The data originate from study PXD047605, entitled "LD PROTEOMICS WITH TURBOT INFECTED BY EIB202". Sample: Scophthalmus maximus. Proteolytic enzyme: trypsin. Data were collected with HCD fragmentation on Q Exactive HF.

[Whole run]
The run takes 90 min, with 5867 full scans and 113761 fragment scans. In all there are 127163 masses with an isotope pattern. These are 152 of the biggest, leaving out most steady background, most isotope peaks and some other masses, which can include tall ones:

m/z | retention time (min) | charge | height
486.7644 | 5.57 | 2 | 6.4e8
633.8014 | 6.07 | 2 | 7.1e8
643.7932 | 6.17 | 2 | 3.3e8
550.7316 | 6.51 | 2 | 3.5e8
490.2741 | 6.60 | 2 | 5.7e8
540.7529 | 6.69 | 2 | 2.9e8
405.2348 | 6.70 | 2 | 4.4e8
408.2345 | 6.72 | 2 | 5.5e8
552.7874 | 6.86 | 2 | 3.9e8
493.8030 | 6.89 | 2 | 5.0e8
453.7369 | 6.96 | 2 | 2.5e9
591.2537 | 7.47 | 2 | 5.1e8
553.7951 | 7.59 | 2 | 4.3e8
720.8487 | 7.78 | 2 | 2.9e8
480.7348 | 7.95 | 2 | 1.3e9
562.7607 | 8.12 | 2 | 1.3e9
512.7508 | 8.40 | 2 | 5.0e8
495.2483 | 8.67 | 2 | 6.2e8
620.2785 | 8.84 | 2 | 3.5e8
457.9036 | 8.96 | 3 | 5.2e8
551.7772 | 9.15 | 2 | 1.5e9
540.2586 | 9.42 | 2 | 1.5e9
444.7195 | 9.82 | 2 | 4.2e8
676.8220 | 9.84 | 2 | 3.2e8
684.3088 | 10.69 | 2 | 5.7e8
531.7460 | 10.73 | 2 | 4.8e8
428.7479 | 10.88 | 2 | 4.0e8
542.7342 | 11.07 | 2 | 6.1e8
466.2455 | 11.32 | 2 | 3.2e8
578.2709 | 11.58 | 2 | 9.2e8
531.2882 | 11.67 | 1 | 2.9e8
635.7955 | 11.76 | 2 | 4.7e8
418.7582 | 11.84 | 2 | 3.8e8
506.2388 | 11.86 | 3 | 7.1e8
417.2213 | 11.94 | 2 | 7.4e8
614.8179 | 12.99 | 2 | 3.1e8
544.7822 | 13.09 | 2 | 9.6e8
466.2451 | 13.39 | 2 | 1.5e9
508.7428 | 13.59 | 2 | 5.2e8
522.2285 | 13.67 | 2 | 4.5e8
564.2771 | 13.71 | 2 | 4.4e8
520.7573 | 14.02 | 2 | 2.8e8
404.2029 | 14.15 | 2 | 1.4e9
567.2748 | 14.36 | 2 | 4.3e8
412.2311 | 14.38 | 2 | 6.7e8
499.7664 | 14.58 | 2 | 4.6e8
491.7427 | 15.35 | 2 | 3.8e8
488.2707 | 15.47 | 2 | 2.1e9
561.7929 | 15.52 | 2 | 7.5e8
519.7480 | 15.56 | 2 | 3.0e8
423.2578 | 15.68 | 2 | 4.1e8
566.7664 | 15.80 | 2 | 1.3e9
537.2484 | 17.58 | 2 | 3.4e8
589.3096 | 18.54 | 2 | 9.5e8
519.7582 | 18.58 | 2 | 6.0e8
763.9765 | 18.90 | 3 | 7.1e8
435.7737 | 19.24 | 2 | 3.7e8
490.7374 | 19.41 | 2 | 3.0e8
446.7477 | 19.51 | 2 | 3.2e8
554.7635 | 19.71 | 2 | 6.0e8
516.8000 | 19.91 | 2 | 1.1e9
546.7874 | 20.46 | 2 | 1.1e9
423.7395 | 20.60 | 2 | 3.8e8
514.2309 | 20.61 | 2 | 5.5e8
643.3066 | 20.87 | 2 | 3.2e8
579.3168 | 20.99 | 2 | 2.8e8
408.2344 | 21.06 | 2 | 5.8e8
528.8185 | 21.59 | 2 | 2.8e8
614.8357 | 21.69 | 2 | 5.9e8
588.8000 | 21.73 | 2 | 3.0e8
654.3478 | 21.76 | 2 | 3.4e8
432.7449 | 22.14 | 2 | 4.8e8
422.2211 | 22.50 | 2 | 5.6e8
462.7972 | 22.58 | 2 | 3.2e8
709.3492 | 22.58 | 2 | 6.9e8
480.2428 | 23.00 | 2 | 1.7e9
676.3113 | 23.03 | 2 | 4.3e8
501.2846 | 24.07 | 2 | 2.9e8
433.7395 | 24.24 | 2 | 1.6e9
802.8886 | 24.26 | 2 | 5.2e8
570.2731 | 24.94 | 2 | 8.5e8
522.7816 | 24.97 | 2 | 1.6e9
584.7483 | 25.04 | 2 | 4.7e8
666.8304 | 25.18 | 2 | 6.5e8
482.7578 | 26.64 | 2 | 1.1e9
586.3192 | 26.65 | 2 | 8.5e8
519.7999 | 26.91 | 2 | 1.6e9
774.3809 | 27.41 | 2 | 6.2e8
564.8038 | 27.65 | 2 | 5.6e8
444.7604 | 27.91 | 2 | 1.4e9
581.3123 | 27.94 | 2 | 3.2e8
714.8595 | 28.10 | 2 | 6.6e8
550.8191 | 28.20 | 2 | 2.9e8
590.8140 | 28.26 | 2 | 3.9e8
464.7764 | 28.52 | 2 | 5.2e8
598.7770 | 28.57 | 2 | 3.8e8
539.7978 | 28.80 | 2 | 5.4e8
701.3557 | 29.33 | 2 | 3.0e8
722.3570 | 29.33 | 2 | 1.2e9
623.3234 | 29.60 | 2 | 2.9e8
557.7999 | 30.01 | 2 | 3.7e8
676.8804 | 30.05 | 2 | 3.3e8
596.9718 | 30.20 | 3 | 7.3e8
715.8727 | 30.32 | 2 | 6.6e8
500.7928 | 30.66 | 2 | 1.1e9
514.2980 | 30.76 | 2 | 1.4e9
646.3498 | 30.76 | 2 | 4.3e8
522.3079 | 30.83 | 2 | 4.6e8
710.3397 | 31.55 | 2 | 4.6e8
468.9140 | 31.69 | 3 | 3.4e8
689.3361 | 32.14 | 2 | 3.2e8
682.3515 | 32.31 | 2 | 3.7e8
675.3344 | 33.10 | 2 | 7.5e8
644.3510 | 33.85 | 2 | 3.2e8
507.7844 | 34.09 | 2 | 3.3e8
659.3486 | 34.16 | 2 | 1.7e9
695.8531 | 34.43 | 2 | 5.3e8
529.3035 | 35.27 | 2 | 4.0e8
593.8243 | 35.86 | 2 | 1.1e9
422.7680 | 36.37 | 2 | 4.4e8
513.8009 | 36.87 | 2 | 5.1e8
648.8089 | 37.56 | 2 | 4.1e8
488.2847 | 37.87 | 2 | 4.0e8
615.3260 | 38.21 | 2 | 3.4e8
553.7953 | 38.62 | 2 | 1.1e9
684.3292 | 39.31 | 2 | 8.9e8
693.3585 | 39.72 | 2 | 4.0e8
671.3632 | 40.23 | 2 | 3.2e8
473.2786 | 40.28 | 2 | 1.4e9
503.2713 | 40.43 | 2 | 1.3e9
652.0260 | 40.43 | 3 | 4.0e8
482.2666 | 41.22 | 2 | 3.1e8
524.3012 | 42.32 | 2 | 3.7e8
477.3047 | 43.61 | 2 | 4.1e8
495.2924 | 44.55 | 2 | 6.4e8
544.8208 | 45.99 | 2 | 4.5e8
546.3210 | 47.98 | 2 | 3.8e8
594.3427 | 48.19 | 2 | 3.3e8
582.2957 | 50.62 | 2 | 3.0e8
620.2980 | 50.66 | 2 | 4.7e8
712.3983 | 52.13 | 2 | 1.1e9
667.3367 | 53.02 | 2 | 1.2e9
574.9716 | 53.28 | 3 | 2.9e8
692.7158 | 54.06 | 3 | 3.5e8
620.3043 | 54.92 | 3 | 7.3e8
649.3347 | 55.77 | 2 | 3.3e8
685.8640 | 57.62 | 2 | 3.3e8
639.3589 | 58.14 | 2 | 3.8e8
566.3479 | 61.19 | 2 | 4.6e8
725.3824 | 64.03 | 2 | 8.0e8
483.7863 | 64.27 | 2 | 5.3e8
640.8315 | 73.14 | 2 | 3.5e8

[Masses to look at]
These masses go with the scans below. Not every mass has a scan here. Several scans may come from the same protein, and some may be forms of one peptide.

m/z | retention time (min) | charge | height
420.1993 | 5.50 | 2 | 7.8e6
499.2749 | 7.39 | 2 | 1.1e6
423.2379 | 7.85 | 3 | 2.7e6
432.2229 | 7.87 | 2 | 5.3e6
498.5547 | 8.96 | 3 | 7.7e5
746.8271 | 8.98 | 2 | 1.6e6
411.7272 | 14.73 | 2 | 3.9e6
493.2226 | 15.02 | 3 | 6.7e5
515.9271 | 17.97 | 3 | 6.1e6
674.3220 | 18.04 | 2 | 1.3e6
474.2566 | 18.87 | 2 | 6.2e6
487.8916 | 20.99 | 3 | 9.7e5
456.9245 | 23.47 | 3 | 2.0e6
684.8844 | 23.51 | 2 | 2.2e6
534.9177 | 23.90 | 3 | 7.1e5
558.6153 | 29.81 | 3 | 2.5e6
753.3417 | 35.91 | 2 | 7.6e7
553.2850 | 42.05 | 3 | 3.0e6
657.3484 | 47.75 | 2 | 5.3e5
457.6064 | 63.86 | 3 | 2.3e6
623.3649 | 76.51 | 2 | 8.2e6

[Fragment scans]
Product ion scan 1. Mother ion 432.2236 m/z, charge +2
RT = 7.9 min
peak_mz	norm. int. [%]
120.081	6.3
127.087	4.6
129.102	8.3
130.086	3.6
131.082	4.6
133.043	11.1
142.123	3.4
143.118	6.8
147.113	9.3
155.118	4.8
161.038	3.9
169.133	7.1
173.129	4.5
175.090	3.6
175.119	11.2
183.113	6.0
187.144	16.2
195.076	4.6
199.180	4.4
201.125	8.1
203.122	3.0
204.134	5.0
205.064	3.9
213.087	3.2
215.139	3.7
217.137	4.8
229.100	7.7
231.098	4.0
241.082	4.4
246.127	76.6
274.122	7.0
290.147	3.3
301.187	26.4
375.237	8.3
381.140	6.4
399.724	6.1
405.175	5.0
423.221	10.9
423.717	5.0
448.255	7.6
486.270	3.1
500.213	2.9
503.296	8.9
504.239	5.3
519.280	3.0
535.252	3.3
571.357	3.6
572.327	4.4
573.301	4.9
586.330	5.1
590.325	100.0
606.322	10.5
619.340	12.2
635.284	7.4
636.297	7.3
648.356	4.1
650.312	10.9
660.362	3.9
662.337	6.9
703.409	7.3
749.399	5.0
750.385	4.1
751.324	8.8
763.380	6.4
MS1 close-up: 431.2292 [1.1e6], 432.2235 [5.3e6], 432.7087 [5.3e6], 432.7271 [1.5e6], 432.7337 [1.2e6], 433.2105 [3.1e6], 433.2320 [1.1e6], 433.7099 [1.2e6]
Call: C(cam)ISQSLR
Posterior probability: 0.99
Explained peaks:
175.119,y1
375.237,y3
503.296,y4
590.325,y5
703.409,y6
274.122,b2
486.270,y4-NH3
573.301,y5-NH3
133.043,a1
246.127,a2
423.221,parent-H2O++
173.129,internal-IS-CO
183.113,internal-IS-H2O
201.125,internal-IS

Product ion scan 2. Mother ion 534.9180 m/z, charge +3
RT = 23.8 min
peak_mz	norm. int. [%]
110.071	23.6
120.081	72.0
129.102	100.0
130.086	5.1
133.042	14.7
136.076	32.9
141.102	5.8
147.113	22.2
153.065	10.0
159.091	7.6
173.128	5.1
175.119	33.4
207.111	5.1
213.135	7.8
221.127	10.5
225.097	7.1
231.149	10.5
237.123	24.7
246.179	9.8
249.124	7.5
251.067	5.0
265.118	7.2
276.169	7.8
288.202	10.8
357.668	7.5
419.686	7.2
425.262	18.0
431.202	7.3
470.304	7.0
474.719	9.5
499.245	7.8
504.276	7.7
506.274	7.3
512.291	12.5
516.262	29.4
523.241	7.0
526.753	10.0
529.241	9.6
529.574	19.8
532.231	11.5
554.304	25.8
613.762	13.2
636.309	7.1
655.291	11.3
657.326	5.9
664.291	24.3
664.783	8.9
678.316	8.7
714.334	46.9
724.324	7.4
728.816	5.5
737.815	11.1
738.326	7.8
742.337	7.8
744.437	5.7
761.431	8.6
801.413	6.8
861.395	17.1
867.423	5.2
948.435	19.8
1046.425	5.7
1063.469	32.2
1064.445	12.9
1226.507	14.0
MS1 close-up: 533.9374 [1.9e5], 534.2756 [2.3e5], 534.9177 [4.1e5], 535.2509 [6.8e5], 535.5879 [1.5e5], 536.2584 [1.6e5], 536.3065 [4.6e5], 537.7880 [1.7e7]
Call: KFTYDSFC(cam)EHLR
Posterior probability: 0.99
Explained peaks:
175.119,y1
288.202,y2
425.262,y3
213.135,y3++
554.304,y4
714.334,y5
357.668,y5++
861.395,y6
431.202,y6++
948.435,y7
474.719,y7++
1063.469,y8
532.231,y8++
1226.507,y9
613.762,y9++
664.291,y10++
737.815,y11++
276.169,b2
742.337,b6
1046.425,y8-NH3
655.291,y10-H2O++
728.816,y11-H2O++
724.324,b6-H2O
529.241,parent-NH3+++
221.127,internal-FT-CO
237.123,internal-TY-CO
249.124,internal-FT
265.118,internal-TY
110.071,imm H
120.081,imm F
133.042,imm C(cam)
136.076,imm Y

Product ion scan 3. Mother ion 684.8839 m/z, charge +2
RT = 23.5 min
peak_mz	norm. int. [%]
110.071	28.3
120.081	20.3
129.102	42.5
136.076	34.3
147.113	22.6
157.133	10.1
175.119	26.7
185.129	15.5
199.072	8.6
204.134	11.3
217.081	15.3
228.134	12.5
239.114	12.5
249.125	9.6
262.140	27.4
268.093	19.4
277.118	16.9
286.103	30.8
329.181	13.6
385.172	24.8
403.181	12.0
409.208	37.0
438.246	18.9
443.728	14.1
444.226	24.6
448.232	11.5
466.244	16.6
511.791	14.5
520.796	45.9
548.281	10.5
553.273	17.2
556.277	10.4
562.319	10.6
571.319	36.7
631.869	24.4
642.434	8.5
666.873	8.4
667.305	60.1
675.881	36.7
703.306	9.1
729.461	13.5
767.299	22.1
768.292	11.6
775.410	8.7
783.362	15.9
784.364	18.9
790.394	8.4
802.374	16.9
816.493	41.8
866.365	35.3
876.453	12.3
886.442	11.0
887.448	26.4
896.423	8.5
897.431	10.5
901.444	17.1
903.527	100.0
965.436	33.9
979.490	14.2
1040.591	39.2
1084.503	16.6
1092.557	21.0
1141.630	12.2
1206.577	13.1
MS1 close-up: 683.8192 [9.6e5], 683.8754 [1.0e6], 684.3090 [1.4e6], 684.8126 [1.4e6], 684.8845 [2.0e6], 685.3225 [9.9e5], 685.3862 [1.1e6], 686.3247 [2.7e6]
Call: GGITHSSSGLIAIR
Posterior probability: 0.99
Explained peaks:
175.119,y1
642.434,y6
729.461,y7
816.493,y8
903.527,y9
1040.591,y10
520.796,y10++
1141.630,y11
571.319,y11++
228.134,b3
329.181,b4
466.244,b5
553.273,b6
784.364,b9
511.791,y10-H2O++
562.319,y11-H2O++
448.232,b5-H2O
438.246,a5
675.881,parent-H2O++
110.071,imm H
Probably co-isolated: YGGSETNLGTWGK, charge 2, m/z 685.32; its peaks: y1 147.113, y2 204.134, y5 548.281, y7 775.410, y8 876.453, y12 1206.577

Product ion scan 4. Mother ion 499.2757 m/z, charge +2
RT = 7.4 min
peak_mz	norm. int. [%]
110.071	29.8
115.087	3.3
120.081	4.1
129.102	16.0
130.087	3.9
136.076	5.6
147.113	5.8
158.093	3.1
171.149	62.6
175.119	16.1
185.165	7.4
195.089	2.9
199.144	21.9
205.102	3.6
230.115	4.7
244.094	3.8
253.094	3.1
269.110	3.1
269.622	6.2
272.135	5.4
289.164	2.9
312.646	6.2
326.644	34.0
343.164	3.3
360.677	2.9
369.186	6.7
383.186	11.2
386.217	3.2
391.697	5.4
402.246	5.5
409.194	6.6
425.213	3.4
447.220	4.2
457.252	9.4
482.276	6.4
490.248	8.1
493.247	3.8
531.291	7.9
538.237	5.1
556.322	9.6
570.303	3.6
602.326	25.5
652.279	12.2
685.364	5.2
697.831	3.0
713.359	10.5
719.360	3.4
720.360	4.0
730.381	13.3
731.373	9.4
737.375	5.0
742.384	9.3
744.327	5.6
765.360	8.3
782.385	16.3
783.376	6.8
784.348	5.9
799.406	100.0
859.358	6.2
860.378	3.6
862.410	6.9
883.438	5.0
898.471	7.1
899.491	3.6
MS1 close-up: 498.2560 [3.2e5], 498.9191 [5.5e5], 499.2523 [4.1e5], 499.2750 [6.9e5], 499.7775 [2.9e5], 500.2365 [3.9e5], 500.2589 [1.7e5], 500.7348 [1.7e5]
Call: VVGGEVARPN
Posterior probability: 0.99
Explained peaks:
230.115,y2
386.217,y3
457.252,y4
556.322,y5
685.364,y6
742.384,y7
799.406,y8
898.471,y9
199.144,b2
369.186,y3-NH3
782.385,y8-NH3
391.697,y8-NH3++
171.149,a2
244.094,internal-GGE
343.164,internal-VGGE

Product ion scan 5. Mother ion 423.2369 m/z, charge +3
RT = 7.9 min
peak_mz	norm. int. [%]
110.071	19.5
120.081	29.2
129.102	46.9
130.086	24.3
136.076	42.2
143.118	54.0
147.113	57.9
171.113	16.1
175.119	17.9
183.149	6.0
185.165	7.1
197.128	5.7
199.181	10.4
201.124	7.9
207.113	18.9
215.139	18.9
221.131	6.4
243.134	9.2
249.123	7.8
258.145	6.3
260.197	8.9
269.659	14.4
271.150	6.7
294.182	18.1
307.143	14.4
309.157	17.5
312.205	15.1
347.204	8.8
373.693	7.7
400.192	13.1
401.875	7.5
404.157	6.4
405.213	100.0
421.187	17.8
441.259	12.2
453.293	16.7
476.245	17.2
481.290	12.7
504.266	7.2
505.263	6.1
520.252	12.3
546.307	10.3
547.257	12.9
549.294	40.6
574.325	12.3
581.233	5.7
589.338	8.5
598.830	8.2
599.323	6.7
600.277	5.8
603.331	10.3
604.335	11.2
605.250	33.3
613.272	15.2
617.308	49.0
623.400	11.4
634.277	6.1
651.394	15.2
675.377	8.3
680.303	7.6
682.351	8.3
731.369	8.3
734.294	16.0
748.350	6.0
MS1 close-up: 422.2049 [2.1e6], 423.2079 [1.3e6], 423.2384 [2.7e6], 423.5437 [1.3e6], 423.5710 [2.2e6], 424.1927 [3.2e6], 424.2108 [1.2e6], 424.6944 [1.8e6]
Call: AVNRPIPVNC(cam)K
Posterior probability: 0.99
Explained peaks:
147.113,y1
307.143,y2
421.187,y3
520.252,y4
617.308,y5
309.157,y5++
549.294,y9++
598.830,y10++
171.113,b2
441.259,b4
221.131,b4++
269.659,b5++
651.394,b6
129.102,y1-H2O
130.086,y1-NH3
404.157,y3-NH3
600.277,y5-NH3
143.118,a2
623.400,a6
481.290,internal-NRPI

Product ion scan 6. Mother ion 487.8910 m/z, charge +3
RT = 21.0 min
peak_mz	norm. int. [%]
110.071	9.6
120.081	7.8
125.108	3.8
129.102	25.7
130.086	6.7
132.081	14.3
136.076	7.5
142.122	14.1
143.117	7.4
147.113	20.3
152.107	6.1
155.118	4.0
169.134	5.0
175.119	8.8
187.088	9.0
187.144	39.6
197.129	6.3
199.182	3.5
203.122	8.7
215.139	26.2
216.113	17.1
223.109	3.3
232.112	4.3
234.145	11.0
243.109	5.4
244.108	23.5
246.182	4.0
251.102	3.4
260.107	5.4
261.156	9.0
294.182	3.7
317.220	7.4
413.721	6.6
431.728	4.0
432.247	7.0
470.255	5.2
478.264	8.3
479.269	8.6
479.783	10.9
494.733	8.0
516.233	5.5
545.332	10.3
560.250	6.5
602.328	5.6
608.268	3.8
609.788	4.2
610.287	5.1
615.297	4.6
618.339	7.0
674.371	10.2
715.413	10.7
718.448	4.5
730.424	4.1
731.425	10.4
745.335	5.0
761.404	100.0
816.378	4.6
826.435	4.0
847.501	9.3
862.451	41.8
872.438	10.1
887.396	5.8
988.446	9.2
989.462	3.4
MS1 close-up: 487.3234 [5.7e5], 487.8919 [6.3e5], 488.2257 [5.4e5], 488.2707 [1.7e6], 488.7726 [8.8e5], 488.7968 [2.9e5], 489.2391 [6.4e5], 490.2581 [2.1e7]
Call: GWVMTAAHC(cam)VDSK
Posterior probability: 0.99
Explained peaks:
147.113,y1
234.145,y2
608.268,y5
745.335,y6
816.378,y7
887.396,y8
988.446,y9
494.733,y9++
560.250,y10++
609.788,y11++
244.108,b2
129.102,y1-H2O
130.086,y1-NH3
216.113,a2
110.071,imm H
610.287,y11++ isotope

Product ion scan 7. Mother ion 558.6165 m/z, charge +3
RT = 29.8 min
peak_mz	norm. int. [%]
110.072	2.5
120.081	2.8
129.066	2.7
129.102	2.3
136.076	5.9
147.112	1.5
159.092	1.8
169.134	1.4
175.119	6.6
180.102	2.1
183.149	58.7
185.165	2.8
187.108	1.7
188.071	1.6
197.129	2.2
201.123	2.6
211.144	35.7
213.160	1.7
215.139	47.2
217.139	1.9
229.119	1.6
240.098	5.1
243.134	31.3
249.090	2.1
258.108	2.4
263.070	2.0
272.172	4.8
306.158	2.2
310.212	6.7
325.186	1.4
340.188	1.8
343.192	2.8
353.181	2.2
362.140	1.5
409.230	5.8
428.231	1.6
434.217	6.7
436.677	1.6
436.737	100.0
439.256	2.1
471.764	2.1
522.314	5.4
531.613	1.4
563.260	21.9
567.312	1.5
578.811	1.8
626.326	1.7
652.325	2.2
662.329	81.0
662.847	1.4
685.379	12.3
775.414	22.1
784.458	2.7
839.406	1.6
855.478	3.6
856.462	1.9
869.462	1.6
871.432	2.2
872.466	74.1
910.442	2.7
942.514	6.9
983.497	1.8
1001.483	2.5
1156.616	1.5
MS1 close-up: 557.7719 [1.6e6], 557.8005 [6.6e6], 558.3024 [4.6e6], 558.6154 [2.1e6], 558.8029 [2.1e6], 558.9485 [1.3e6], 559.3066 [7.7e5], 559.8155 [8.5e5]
Call: EQIM(ox)DVSAVYIHPR
Posterior probability: 0.90
Explained peaks:
175.119,y1
272.172,y2
409.230,y3
522.314,y4
685.379,y5
343.192,y5++
784.458,y6
855.478,y7
942.514,y8
471.764,y8++
1156.616,y10
578.811,y10++
652.325,y11++
258.108,b2
240.098,b2-H2O
353.181,b3-H2O
110.072,imm H
136.076,imm Y
Probably co-isolated: LEPIVEQMR, charge 2, m/z 557.80; its peaks: b2 243.134, y2 306.158, b3 340.188, y3 434.217, y4 563.260, y5 662.329, y6 775.414, y7 872.466

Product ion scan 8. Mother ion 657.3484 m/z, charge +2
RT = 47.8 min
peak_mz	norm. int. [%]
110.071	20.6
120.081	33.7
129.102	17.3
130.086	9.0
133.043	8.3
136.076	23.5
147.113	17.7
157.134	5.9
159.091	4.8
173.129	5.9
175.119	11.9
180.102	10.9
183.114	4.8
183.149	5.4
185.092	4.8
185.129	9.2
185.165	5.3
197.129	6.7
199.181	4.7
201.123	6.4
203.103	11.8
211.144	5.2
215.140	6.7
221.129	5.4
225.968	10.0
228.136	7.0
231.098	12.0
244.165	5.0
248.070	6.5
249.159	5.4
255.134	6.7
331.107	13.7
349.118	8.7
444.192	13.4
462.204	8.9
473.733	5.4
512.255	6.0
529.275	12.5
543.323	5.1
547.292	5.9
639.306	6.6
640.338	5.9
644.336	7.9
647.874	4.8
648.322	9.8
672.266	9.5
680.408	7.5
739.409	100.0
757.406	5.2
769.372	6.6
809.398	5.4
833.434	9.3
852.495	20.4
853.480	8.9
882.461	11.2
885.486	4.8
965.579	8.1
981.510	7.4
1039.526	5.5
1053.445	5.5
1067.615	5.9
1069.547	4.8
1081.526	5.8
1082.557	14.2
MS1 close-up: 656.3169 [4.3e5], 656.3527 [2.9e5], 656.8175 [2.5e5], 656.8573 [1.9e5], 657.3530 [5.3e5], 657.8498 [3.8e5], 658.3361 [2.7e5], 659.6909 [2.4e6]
Call: C(cam)STLLPIPGAER
Posterior probability: 0.99
Explained peaks:
175.119,y1
529.275,y5
739.409,y7
852.495,y8
965.579,y9
248.070,b2
349.118,b3
462.204,b4
331.107,b3-H2O
444.192,b4-H2O
133.043,a1

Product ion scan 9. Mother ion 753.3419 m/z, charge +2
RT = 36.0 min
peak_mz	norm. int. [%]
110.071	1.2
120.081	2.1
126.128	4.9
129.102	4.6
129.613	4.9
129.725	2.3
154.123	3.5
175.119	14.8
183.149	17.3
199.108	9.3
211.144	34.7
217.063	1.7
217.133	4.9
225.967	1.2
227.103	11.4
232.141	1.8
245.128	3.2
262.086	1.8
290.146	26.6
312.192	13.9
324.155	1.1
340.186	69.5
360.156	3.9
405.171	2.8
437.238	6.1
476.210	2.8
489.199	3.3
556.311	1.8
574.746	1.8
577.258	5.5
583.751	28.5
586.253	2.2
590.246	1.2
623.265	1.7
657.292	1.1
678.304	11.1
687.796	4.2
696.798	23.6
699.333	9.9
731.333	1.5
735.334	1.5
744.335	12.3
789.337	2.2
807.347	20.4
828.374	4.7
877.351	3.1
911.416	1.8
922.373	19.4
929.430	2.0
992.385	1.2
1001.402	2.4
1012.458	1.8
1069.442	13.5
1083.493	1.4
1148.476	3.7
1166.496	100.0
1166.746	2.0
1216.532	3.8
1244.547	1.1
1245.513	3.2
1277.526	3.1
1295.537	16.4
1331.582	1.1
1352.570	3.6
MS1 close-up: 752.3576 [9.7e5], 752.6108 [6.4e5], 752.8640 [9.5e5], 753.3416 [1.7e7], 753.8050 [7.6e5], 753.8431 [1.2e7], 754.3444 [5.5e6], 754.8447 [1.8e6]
Call: LPEQYDFGMYSR
Posterior probability: 0.45
Close rivals: something unlisted - 0.55
Explained peaks:
175.119,y1
1166.496,y9
583.751,y9++
1295.537,y10
696.798,y11++
211.144,b2
340.186,b3
1148.476,y9-H2O
574.746,y9-H2O++
1277.526,y10-H2O
687.796,y11-H2O++
183.149,a2
312.192,a3
744.335,parent-H2O++
199.108,internal-PE-CO
227.103,internal-PE
120.081,imm F

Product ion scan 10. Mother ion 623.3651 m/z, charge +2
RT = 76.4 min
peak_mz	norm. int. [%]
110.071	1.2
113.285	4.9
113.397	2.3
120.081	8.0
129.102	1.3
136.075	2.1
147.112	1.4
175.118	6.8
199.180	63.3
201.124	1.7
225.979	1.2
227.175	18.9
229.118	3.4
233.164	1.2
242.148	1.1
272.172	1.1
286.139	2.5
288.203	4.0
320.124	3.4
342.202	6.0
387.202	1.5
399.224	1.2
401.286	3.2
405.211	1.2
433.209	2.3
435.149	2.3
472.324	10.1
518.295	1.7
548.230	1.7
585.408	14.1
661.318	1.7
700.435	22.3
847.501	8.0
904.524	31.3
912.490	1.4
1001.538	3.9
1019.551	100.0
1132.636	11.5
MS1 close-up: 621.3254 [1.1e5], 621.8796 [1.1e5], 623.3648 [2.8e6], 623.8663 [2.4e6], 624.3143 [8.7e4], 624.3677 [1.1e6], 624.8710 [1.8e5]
Call: LLDGFDIALLR
Posterior probability: 0.99
Explained peaks:
175.118,y1
288.203,y2
401.286,y3
472.324,y4
585.408,y5
700.435,y6
847.501,y7
904.524,y8
1019.551,y9
1132.636,y10
227.175,b2
342.202,b3
399.224,b4
661.318,b6
1001.538,y9-H2O
199.180,a2
201.124,internal-LD-CO
229.118,internal-LD
286.139,internal-LDG
320.124,internal-DGF
433.209,internal-LDGF
435.149,internal-DGFD
120.081,imm F

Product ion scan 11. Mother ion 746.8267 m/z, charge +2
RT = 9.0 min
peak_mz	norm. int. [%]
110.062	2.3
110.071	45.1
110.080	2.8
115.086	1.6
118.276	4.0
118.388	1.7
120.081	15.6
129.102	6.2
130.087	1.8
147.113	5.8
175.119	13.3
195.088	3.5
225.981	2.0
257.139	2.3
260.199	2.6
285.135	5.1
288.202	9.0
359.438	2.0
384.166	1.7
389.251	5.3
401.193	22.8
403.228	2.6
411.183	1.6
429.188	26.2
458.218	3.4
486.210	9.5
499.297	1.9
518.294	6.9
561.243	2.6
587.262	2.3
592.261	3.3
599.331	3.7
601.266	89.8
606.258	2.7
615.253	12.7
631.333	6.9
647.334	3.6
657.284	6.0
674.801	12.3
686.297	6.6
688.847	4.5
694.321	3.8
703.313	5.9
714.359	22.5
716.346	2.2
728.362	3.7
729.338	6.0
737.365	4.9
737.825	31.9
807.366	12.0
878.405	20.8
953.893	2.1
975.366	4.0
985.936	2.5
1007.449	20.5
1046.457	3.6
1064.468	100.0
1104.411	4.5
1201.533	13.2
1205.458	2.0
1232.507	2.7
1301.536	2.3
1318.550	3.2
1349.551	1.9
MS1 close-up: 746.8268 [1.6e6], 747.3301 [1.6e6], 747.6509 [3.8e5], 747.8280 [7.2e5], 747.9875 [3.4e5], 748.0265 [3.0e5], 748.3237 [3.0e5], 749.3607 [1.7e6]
Call: SGFHGEAC(cam)EETLR
Posterior probability: 0.99
Explained peaks:
175.119,y1
288.202,y2
389.251,y3
518.294,y4
647.334,y5
807.366,y6
878.405,y7
1007.449,y8
1064.468,y9
1201.533,y10
601.266,y10++
674.801,y11++
703.313,y12++
429.188,b4
486.210,b5
615.253,b6
686.297,b7
975.366,b9
1104.411,b10
1205.458,b11
1318.550,b12
1046.457,y9-H2O
592.261,y10-H2O++
411.183,b4-H2O
401.193,a4
458.218,a5
587.262,a6
737.825,parent-H2O++
195.088,internal-HG
257.139,internal-FH-CO
285.135,internal-FH
110.071,imm H
120.081,imm F

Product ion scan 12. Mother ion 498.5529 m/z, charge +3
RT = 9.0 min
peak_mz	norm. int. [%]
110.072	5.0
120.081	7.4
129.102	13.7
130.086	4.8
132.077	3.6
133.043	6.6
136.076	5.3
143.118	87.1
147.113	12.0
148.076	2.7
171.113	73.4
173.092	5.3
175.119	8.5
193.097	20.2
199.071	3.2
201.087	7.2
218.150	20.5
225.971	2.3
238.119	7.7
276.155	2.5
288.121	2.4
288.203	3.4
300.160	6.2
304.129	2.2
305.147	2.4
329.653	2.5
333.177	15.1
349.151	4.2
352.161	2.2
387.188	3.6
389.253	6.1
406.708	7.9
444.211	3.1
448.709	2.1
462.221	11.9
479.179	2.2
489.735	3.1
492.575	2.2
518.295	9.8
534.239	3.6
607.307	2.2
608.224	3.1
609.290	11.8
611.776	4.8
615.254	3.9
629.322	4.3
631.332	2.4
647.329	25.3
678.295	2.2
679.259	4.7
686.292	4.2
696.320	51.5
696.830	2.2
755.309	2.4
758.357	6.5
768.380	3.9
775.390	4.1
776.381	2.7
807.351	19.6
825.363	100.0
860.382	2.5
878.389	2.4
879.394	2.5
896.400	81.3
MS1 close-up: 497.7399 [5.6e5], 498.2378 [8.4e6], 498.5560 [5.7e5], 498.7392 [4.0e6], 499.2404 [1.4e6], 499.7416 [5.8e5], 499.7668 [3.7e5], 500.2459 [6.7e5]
Call: SGFHGEAC(cam)EETLR selected as M+1
Posterior probability: 0.90
Explained peaks:
175.119,y1
288.203,y2
389.253,y3
518.295,y4
647.329,y5
615.254,b6
686.292,b7
629.322,y5-H2O
860.382,y7-H2O
479.179,b9-H2O++
110.072,imm H
120.081,imm F
133.043,imm C(cam)

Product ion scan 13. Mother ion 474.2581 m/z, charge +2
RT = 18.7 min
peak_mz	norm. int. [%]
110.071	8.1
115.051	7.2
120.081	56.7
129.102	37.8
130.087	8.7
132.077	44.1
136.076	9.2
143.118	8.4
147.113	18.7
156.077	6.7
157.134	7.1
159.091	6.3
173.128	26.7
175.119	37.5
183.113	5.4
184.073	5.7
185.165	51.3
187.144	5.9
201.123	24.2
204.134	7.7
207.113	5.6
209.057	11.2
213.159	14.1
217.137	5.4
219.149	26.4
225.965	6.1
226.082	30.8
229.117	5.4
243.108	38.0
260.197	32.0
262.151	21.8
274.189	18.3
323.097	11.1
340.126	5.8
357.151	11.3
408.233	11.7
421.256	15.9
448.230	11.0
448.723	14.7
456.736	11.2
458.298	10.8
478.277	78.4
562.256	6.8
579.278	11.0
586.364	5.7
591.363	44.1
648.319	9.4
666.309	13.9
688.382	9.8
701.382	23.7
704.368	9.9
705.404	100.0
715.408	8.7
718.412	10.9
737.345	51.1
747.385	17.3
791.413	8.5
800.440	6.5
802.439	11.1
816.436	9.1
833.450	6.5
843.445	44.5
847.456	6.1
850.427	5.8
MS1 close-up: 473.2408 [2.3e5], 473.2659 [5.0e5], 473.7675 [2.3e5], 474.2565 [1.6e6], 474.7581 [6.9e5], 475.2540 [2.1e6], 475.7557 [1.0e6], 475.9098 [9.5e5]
Call: NQNLGFVR
Posterior probability: 0.99
Explained peaks:
175.119,y1
274.189,y2
421.256,y3
478.277,y4
591.363,y5
705.404,y6
243.108,b2
357.151,b3
688.382,y6-NH3
816.436,y7-NH3
226.082,b2-NH3
340.126,b3-NH3
120.081,imm F

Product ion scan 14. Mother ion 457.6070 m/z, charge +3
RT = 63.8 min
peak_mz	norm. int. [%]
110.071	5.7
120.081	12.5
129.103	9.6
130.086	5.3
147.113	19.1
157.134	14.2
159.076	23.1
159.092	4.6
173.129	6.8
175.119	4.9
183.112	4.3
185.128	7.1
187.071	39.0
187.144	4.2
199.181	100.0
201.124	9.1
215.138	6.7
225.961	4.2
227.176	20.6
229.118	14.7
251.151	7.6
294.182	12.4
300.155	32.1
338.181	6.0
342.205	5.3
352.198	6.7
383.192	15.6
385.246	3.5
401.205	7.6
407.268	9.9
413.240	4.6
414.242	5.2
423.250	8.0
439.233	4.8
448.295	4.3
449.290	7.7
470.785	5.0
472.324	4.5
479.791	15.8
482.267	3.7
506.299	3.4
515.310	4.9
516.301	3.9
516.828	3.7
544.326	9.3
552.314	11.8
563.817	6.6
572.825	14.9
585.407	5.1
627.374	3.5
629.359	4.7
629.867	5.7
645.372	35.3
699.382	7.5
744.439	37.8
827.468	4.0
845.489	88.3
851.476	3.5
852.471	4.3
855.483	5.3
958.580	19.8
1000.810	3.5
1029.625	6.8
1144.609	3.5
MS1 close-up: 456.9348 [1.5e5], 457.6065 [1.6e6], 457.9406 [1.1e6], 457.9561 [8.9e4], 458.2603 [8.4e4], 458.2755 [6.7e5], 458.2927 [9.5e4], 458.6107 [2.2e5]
Call: LLDALTVTHLFK
Posterior probability: 0.99
Explained peaks:
147.113,y1
294.182,y2
407.268,y3
544.326,y4
645.372,y5
744.439,y6
845.489,y7
423.250,y7++
958.580,y8
479.791,y8++
1029.625,y9
515.310,y9++
572.825,y10++
629.359,y11++
227.176,b2
342.205,b3
413.240,b4
627.374,b6
129.103,y1-H2O
130.086,y1-NH3
827.468,y7-H2O
414.242,y7-H2O++
470.785,y8-H2O++
506.299,y9-H2O++
563.817,y10-H2O++
199.181,a2
385.246,a4
157.134,internal-AL-CO
159.076,internal-DA-CO
173.129,internal-TV-CO
183.112,internal-TV-H2O
185.128,internal-AL
187.071,internal-DA
187.144,internal-LT-CO
201.124,internal-TV
215.138,internal-LT
229.118,internal-LD
251.151,internal-HL
300.155,internal-LDA
338.181,internal-VTH
352.198,internal-THL
401.205,internal-DALT
439.233,internal-TVTH
110.071,imm H
120.081,imm F

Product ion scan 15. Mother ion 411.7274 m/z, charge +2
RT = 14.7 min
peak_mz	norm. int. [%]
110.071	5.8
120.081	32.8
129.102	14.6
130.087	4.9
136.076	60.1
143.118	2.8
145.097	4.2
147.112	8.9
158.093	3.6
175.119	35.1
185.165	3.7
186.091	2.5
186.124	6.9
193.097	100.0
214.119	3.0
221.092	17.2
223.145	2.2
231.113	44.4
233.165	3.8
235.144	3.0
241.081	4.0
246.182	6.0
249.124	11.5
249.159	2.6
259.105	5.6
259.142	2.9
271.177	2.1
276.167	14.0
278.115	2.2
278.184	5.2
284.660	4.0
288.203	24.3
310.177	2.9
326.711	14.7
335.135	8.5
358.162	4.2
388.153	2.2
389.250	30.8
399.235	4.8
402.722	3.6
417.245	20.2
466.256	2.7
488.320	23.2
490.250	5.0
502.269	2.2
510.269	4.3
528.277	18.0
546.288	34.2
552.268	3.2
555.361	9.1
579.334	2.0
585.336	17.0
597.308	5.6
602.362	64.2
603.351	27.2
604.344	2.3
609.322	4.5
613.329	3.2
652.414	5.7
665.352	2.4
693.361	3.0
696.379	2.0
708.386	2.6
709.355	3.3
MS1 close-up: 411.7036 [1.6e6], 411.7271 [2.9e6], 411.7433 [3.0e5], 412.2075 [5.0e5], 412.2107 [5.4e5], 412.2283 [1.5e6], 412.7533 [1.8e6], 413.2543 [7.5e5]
Call: GYNVLTR
Posterior probability: 0.99
Explained peaks:
175.119,y1
276.167,y2
389.250,y3
488.320,y4
602.362,y5
221.092,b2
335.135,b3
158.093,y1-NH3
259.142,y2-NH3
585.336,y5-NH3
193.097,a2
402.722,parent-H2O++
186.124,internal-NV-CO
214.119,internal-NV
278.115,internal-YN
136.076,imm Y

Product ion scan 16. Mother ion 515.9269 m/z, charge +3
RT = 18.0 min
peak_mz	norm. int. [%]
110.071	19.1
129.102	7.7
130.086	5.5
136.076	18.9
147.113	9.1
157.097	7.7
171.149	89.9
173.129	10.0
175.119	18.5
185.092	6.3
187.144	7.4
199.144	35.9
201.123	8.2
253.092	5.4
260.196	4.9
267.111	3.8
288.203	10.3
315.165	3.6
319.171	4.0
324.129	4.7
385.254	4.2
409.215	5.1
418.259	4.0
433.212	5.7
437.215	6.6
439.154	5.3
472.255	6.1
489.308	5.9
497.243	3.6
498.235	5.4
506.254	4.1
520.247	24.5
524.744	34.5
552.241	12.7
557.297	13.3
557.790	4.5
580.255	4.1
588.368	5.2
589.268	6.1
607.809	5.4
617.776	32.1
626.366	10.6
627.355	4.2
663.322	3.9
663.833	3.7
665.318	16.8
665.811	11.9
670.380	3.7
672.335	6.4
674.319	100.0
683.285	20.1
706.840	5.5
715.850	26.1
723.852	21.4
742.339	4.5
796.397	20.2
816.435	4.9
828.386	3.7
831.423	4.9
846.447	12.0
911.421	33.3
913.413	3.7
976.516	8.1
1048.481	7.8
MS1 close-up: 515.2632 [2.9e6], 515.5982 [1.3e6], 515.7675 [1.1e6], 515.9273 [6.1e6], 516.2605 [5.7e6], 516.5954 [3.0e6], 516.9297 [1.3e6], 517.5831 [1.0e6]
Call: VVLGEHDLYSNSGR
Posterior probability: 0.99
Explained peaks:
175.119,y1
319.171,y3
433.212,y4
520.247,y5
796.397,y7
911.421,y8
1048.481,y9
524.744,y9++
589.268,y10++
617.776,y11++
674.319,y12++
723.852,y13++
199.144,b2
580.255,y10-H2O++
665.318,y12-H2O++
665.811,y12-NH3++
171.149,a2
253.092,internal-HD
324.129,internal-GEH
437.215,internal-LGEH
439.154,internal-GEHD
110.071,imm H
136.076,imm Y

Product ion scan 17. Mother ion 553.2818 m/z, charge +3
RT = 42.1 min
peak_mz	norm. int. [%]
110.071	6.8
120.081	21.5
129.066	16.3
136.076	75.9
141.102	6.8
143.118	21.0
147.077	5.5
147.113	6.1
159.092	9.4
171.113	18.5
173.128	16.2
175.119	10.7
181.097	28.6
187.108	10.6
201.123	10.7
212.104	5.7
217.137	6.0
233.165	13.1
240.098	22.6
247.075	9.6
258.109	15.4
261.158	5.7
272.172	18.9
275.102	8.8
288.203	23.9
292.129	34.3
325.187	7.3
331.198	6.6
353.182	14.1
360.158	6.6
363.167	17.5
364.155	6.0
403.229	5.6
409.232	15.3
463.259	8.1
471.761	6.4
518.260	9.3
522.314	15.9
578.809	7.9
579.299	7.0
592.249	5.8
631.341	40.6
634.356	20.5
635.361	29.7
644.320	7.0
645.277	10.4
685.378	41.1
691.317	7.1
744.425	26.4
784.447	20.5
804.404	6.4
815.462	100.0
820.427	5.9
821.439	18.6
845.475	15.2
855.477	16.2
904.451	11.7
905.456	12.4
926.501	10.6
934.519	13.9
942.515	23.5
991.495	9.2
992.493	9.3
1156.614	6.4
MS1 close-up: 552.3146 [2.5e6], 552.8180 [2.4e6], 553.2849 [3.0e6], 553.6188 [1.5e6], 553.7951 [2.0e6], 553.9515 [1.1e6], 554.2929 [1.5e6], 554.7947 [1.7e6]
Against scan 7, this peptide measures about 16.00 Da lighter. Recurring here: scan 7's y4, y5, y6, y7, y8, y8++, y10 and y10++.
Call: EQIMDVSAVYIHPR
Posterior probability: 0.99
Explained peaks:
175.119,y1
272.172,y2
409.232,y3
522.314,y4
685.378,y5
784.447,y6
855.477,y7
942.515,y8
471.761,y8++
1156.614,y10
578.809,y10++
258.109,b2
240.098,b2-H2O
353.182,b3-H2O
360.158,internal-IMD
110.071,imm H
136.076,imm Y
Probably co-isolated: YQAILDDLR, charge 2, m/z 553.80; its peaks: y2 288.203, b2 292.129, b3 363.167, y3 403.229, y4 518.260, y5 631.341, y6 744.425, y7 815.462

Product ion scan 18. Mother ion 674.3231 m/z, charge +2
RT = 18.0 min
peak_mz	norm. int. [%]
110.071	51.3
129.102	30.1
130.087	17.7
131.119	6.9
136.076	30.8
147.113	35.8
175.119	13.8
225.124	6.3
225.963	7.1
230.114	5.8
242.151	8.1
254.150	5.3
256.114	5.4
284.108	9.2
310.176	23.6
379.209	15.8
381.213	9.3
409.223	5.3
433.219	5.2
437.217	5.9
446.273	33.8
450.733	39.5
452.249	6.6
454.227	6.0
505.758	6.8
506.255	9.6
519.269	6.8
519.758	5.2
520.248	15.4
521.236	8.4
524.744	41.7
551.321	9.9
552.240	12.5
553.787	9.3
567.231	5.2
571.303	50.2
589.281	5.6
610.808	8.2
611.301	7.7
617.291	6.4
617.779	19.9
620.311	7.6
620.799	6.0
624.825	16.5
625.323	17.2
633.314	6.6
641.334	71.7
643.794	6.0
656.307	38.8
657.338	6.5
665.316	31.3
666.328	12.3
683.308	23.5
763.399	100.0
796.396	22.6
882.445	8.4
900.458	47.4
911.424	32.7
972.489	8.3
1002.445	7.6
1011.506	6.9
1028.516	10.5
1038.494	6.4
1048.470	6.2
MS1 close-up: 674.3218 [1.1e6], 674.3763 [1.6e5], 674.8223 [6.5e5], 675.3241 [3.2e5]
Compared with scan 16, this peptide measures about 198.13 Da lighter. Recurring here: that scan's y1, y4, y5, y7, y8, y9, y9++ and y11++.
Call: LGEHDLYSNSGR
Posterior probability: 0.90
Explained peaks:
175.119,y1
433.219,y4
520.248,y5
683.308,y6
796.396,y7
911.424,y8
1048.470,y9
524.744,y9++
617.779,y11++
437.217,b4
552.240,b5
665.316,b6
409.223,a4
110.071,imm H
136.076,imm Y

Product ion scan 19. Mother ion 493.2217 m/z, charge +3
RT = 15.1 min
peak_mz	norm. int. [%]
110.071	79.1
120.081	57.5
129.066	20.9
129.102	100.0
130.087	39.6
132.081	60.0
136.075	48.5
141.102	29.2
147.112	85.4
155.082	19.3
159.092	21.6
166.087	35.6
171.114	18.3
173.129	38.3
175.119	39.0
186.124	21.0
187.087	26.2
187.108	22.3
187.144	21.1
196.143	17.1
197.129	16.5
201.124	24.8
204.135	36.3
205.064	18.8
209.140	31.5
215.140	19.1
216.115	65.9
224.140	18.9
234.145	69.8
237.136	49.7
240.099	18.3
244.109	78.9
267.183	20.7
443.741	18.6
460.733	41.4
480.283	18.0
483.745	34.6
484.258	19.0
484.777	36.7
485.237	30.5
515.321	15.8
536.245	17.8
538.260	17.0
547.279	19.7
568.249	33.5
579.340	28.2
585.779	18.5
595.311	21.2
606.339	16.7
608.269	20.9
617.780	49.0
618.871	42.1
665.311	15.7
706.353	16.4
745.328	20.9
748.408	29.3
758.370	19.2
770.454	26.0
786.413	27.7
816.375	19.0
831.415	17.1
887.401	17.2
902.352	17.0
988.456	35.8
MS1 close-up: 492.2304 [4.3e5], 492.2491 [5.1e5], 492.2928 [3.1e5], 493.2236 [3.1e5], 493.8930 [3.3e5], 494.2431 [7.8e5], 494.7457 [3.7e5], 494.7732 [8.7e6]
Against scan 6, this peptide measures about 15.99 Da heavier. Shared peaks include that scan's b2, y1, y2, y5, y6, y7, y8 and y9. Moved by the same mass, divided by the ion's charge: scan 6's y10++ to 568.249, y11++ to 617.780.
Call: GWVM(ox)TAAHC(cam)VDSK
Posterior probability: 0.99
Explained peaks:
147.112,y1
234.145,y2
608.269,y5
745.328,y6
816.375,y7
887.401,y8
988.456,y9
568.249,y10++
617.780,y11++
244.109,b2
129.102,y1-H2O
130.087,y1-NH3
166.087,y3-H2O++
536.245,y10-CH4SO++
585.779,y11-CH4SO++
216.115,a2
110.071,imm H
159.092,imm W

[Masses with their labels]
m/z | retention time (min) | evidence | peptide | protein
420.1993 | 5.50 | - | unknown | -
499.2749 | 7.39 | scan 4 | VVGGEVARPN | pancreatic elastase (A0A2U9BFJ0)
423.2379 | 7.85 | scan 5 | AVNRPIPVNC(cam)K | Putative complement component C8 alpha chain (A0A2U9BK85)
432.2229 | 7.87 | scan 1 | C(cam)ISQSLR | Putative complement component C8 alpha chain (A0A2U9BK85)
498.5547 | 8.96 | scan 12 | SGFHGEAC(cam)EETLR selected as M+1 | Putative complement component C8 alpha chain (A0A2U9BK85)
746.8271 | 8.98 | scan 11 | SGFHGEAC(cam)EETLR | Putative complement component C8 alpha chain (A0A2U9BK85)
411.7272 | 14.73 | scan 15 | GYNVLTR | Putative complement component C8 alpha chain (A0A2U9BK85)
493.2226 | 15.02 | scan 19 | GWVM(ox)TAAHC(cam)VDSK | pancreatic elastase (A0A2U9BFJ0)
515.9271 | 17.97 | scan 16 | VVLGEHDLYSNSGR | pancreatic elastase (A0A2U9BFJ0)
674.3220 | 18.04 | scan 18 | LGEHDLYSNSGR | pancreatic elastase (A0A2U9BFJ0)
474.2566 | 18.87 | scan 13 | NQNLGFVR | Putative complement component C8 alpha chain (A0A2U9BK85)
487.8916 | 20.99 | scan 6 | GWVMTAAHC(cam)VDSK | pancreatic elastase (A0A2U9BFJ0)
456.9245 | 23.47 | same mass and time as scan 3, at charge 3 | GGITHSSSGLIAIR | Putative complement component C8 alpha chain (A0A2U9BK85)
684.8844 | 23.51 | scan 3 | GGITHSSSGLIAIR | Putative complement component C8 alpha chain (A0A2U9BK85)
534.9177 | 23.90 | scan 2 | KFTYDSFC(cam)EHLR | Putative complement component C8 alpha chain (A0A2U9BK85)
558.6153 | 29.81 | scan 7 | EQIM(ox)DVSAVYIHPR | pancreatic elastase (A0A2U9BFJ0)
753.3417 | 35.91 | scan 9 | LPEQYDFGMYSR (only a guess) | Putative complement component C8 alpha chain (A0A2U9BK85), if the peptide is right
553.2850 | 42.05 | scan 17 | EQIMDVSAVYIHPR | pancreatic elastase (A0A2U9BFJ0)
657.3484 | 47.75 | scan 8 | C(cam)STLLPIPGAER | Putative complement component C8 alpha chain (A0A2U9BK85)
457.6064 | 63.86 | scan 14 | LLDALTVTHLFK | a variant or close relative of Proteasome subunit alpha type (A0A8D3AI54)
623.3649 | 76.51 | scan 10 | LLDGFDIALLR | pancreatic elastase (A0A2U9BFJ0)

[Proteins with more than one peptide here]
- Scans 1, 2, 3, 5, 8, 11, 12, 13 and 15: 8 peptides of Putative complement component C8 alpha chain (SMAX5B_006019, A0A2U9BK85). These scans cover residues 46-56, 125-131, 157-168, 172-178, 204-215, 295-302, 438-451 and 535-547 of its 598 residues. Scan 9 may belong here too.
- Scans 4, 6, 7, 10, 16, 17, 18 and 19: 6 peptides of pancreatic elastase (SMAX5B_005134, A0A2U9BFJ0). These scans cover residues 32-41, 69-81, 86-113 and 119-129 of its 274 residues.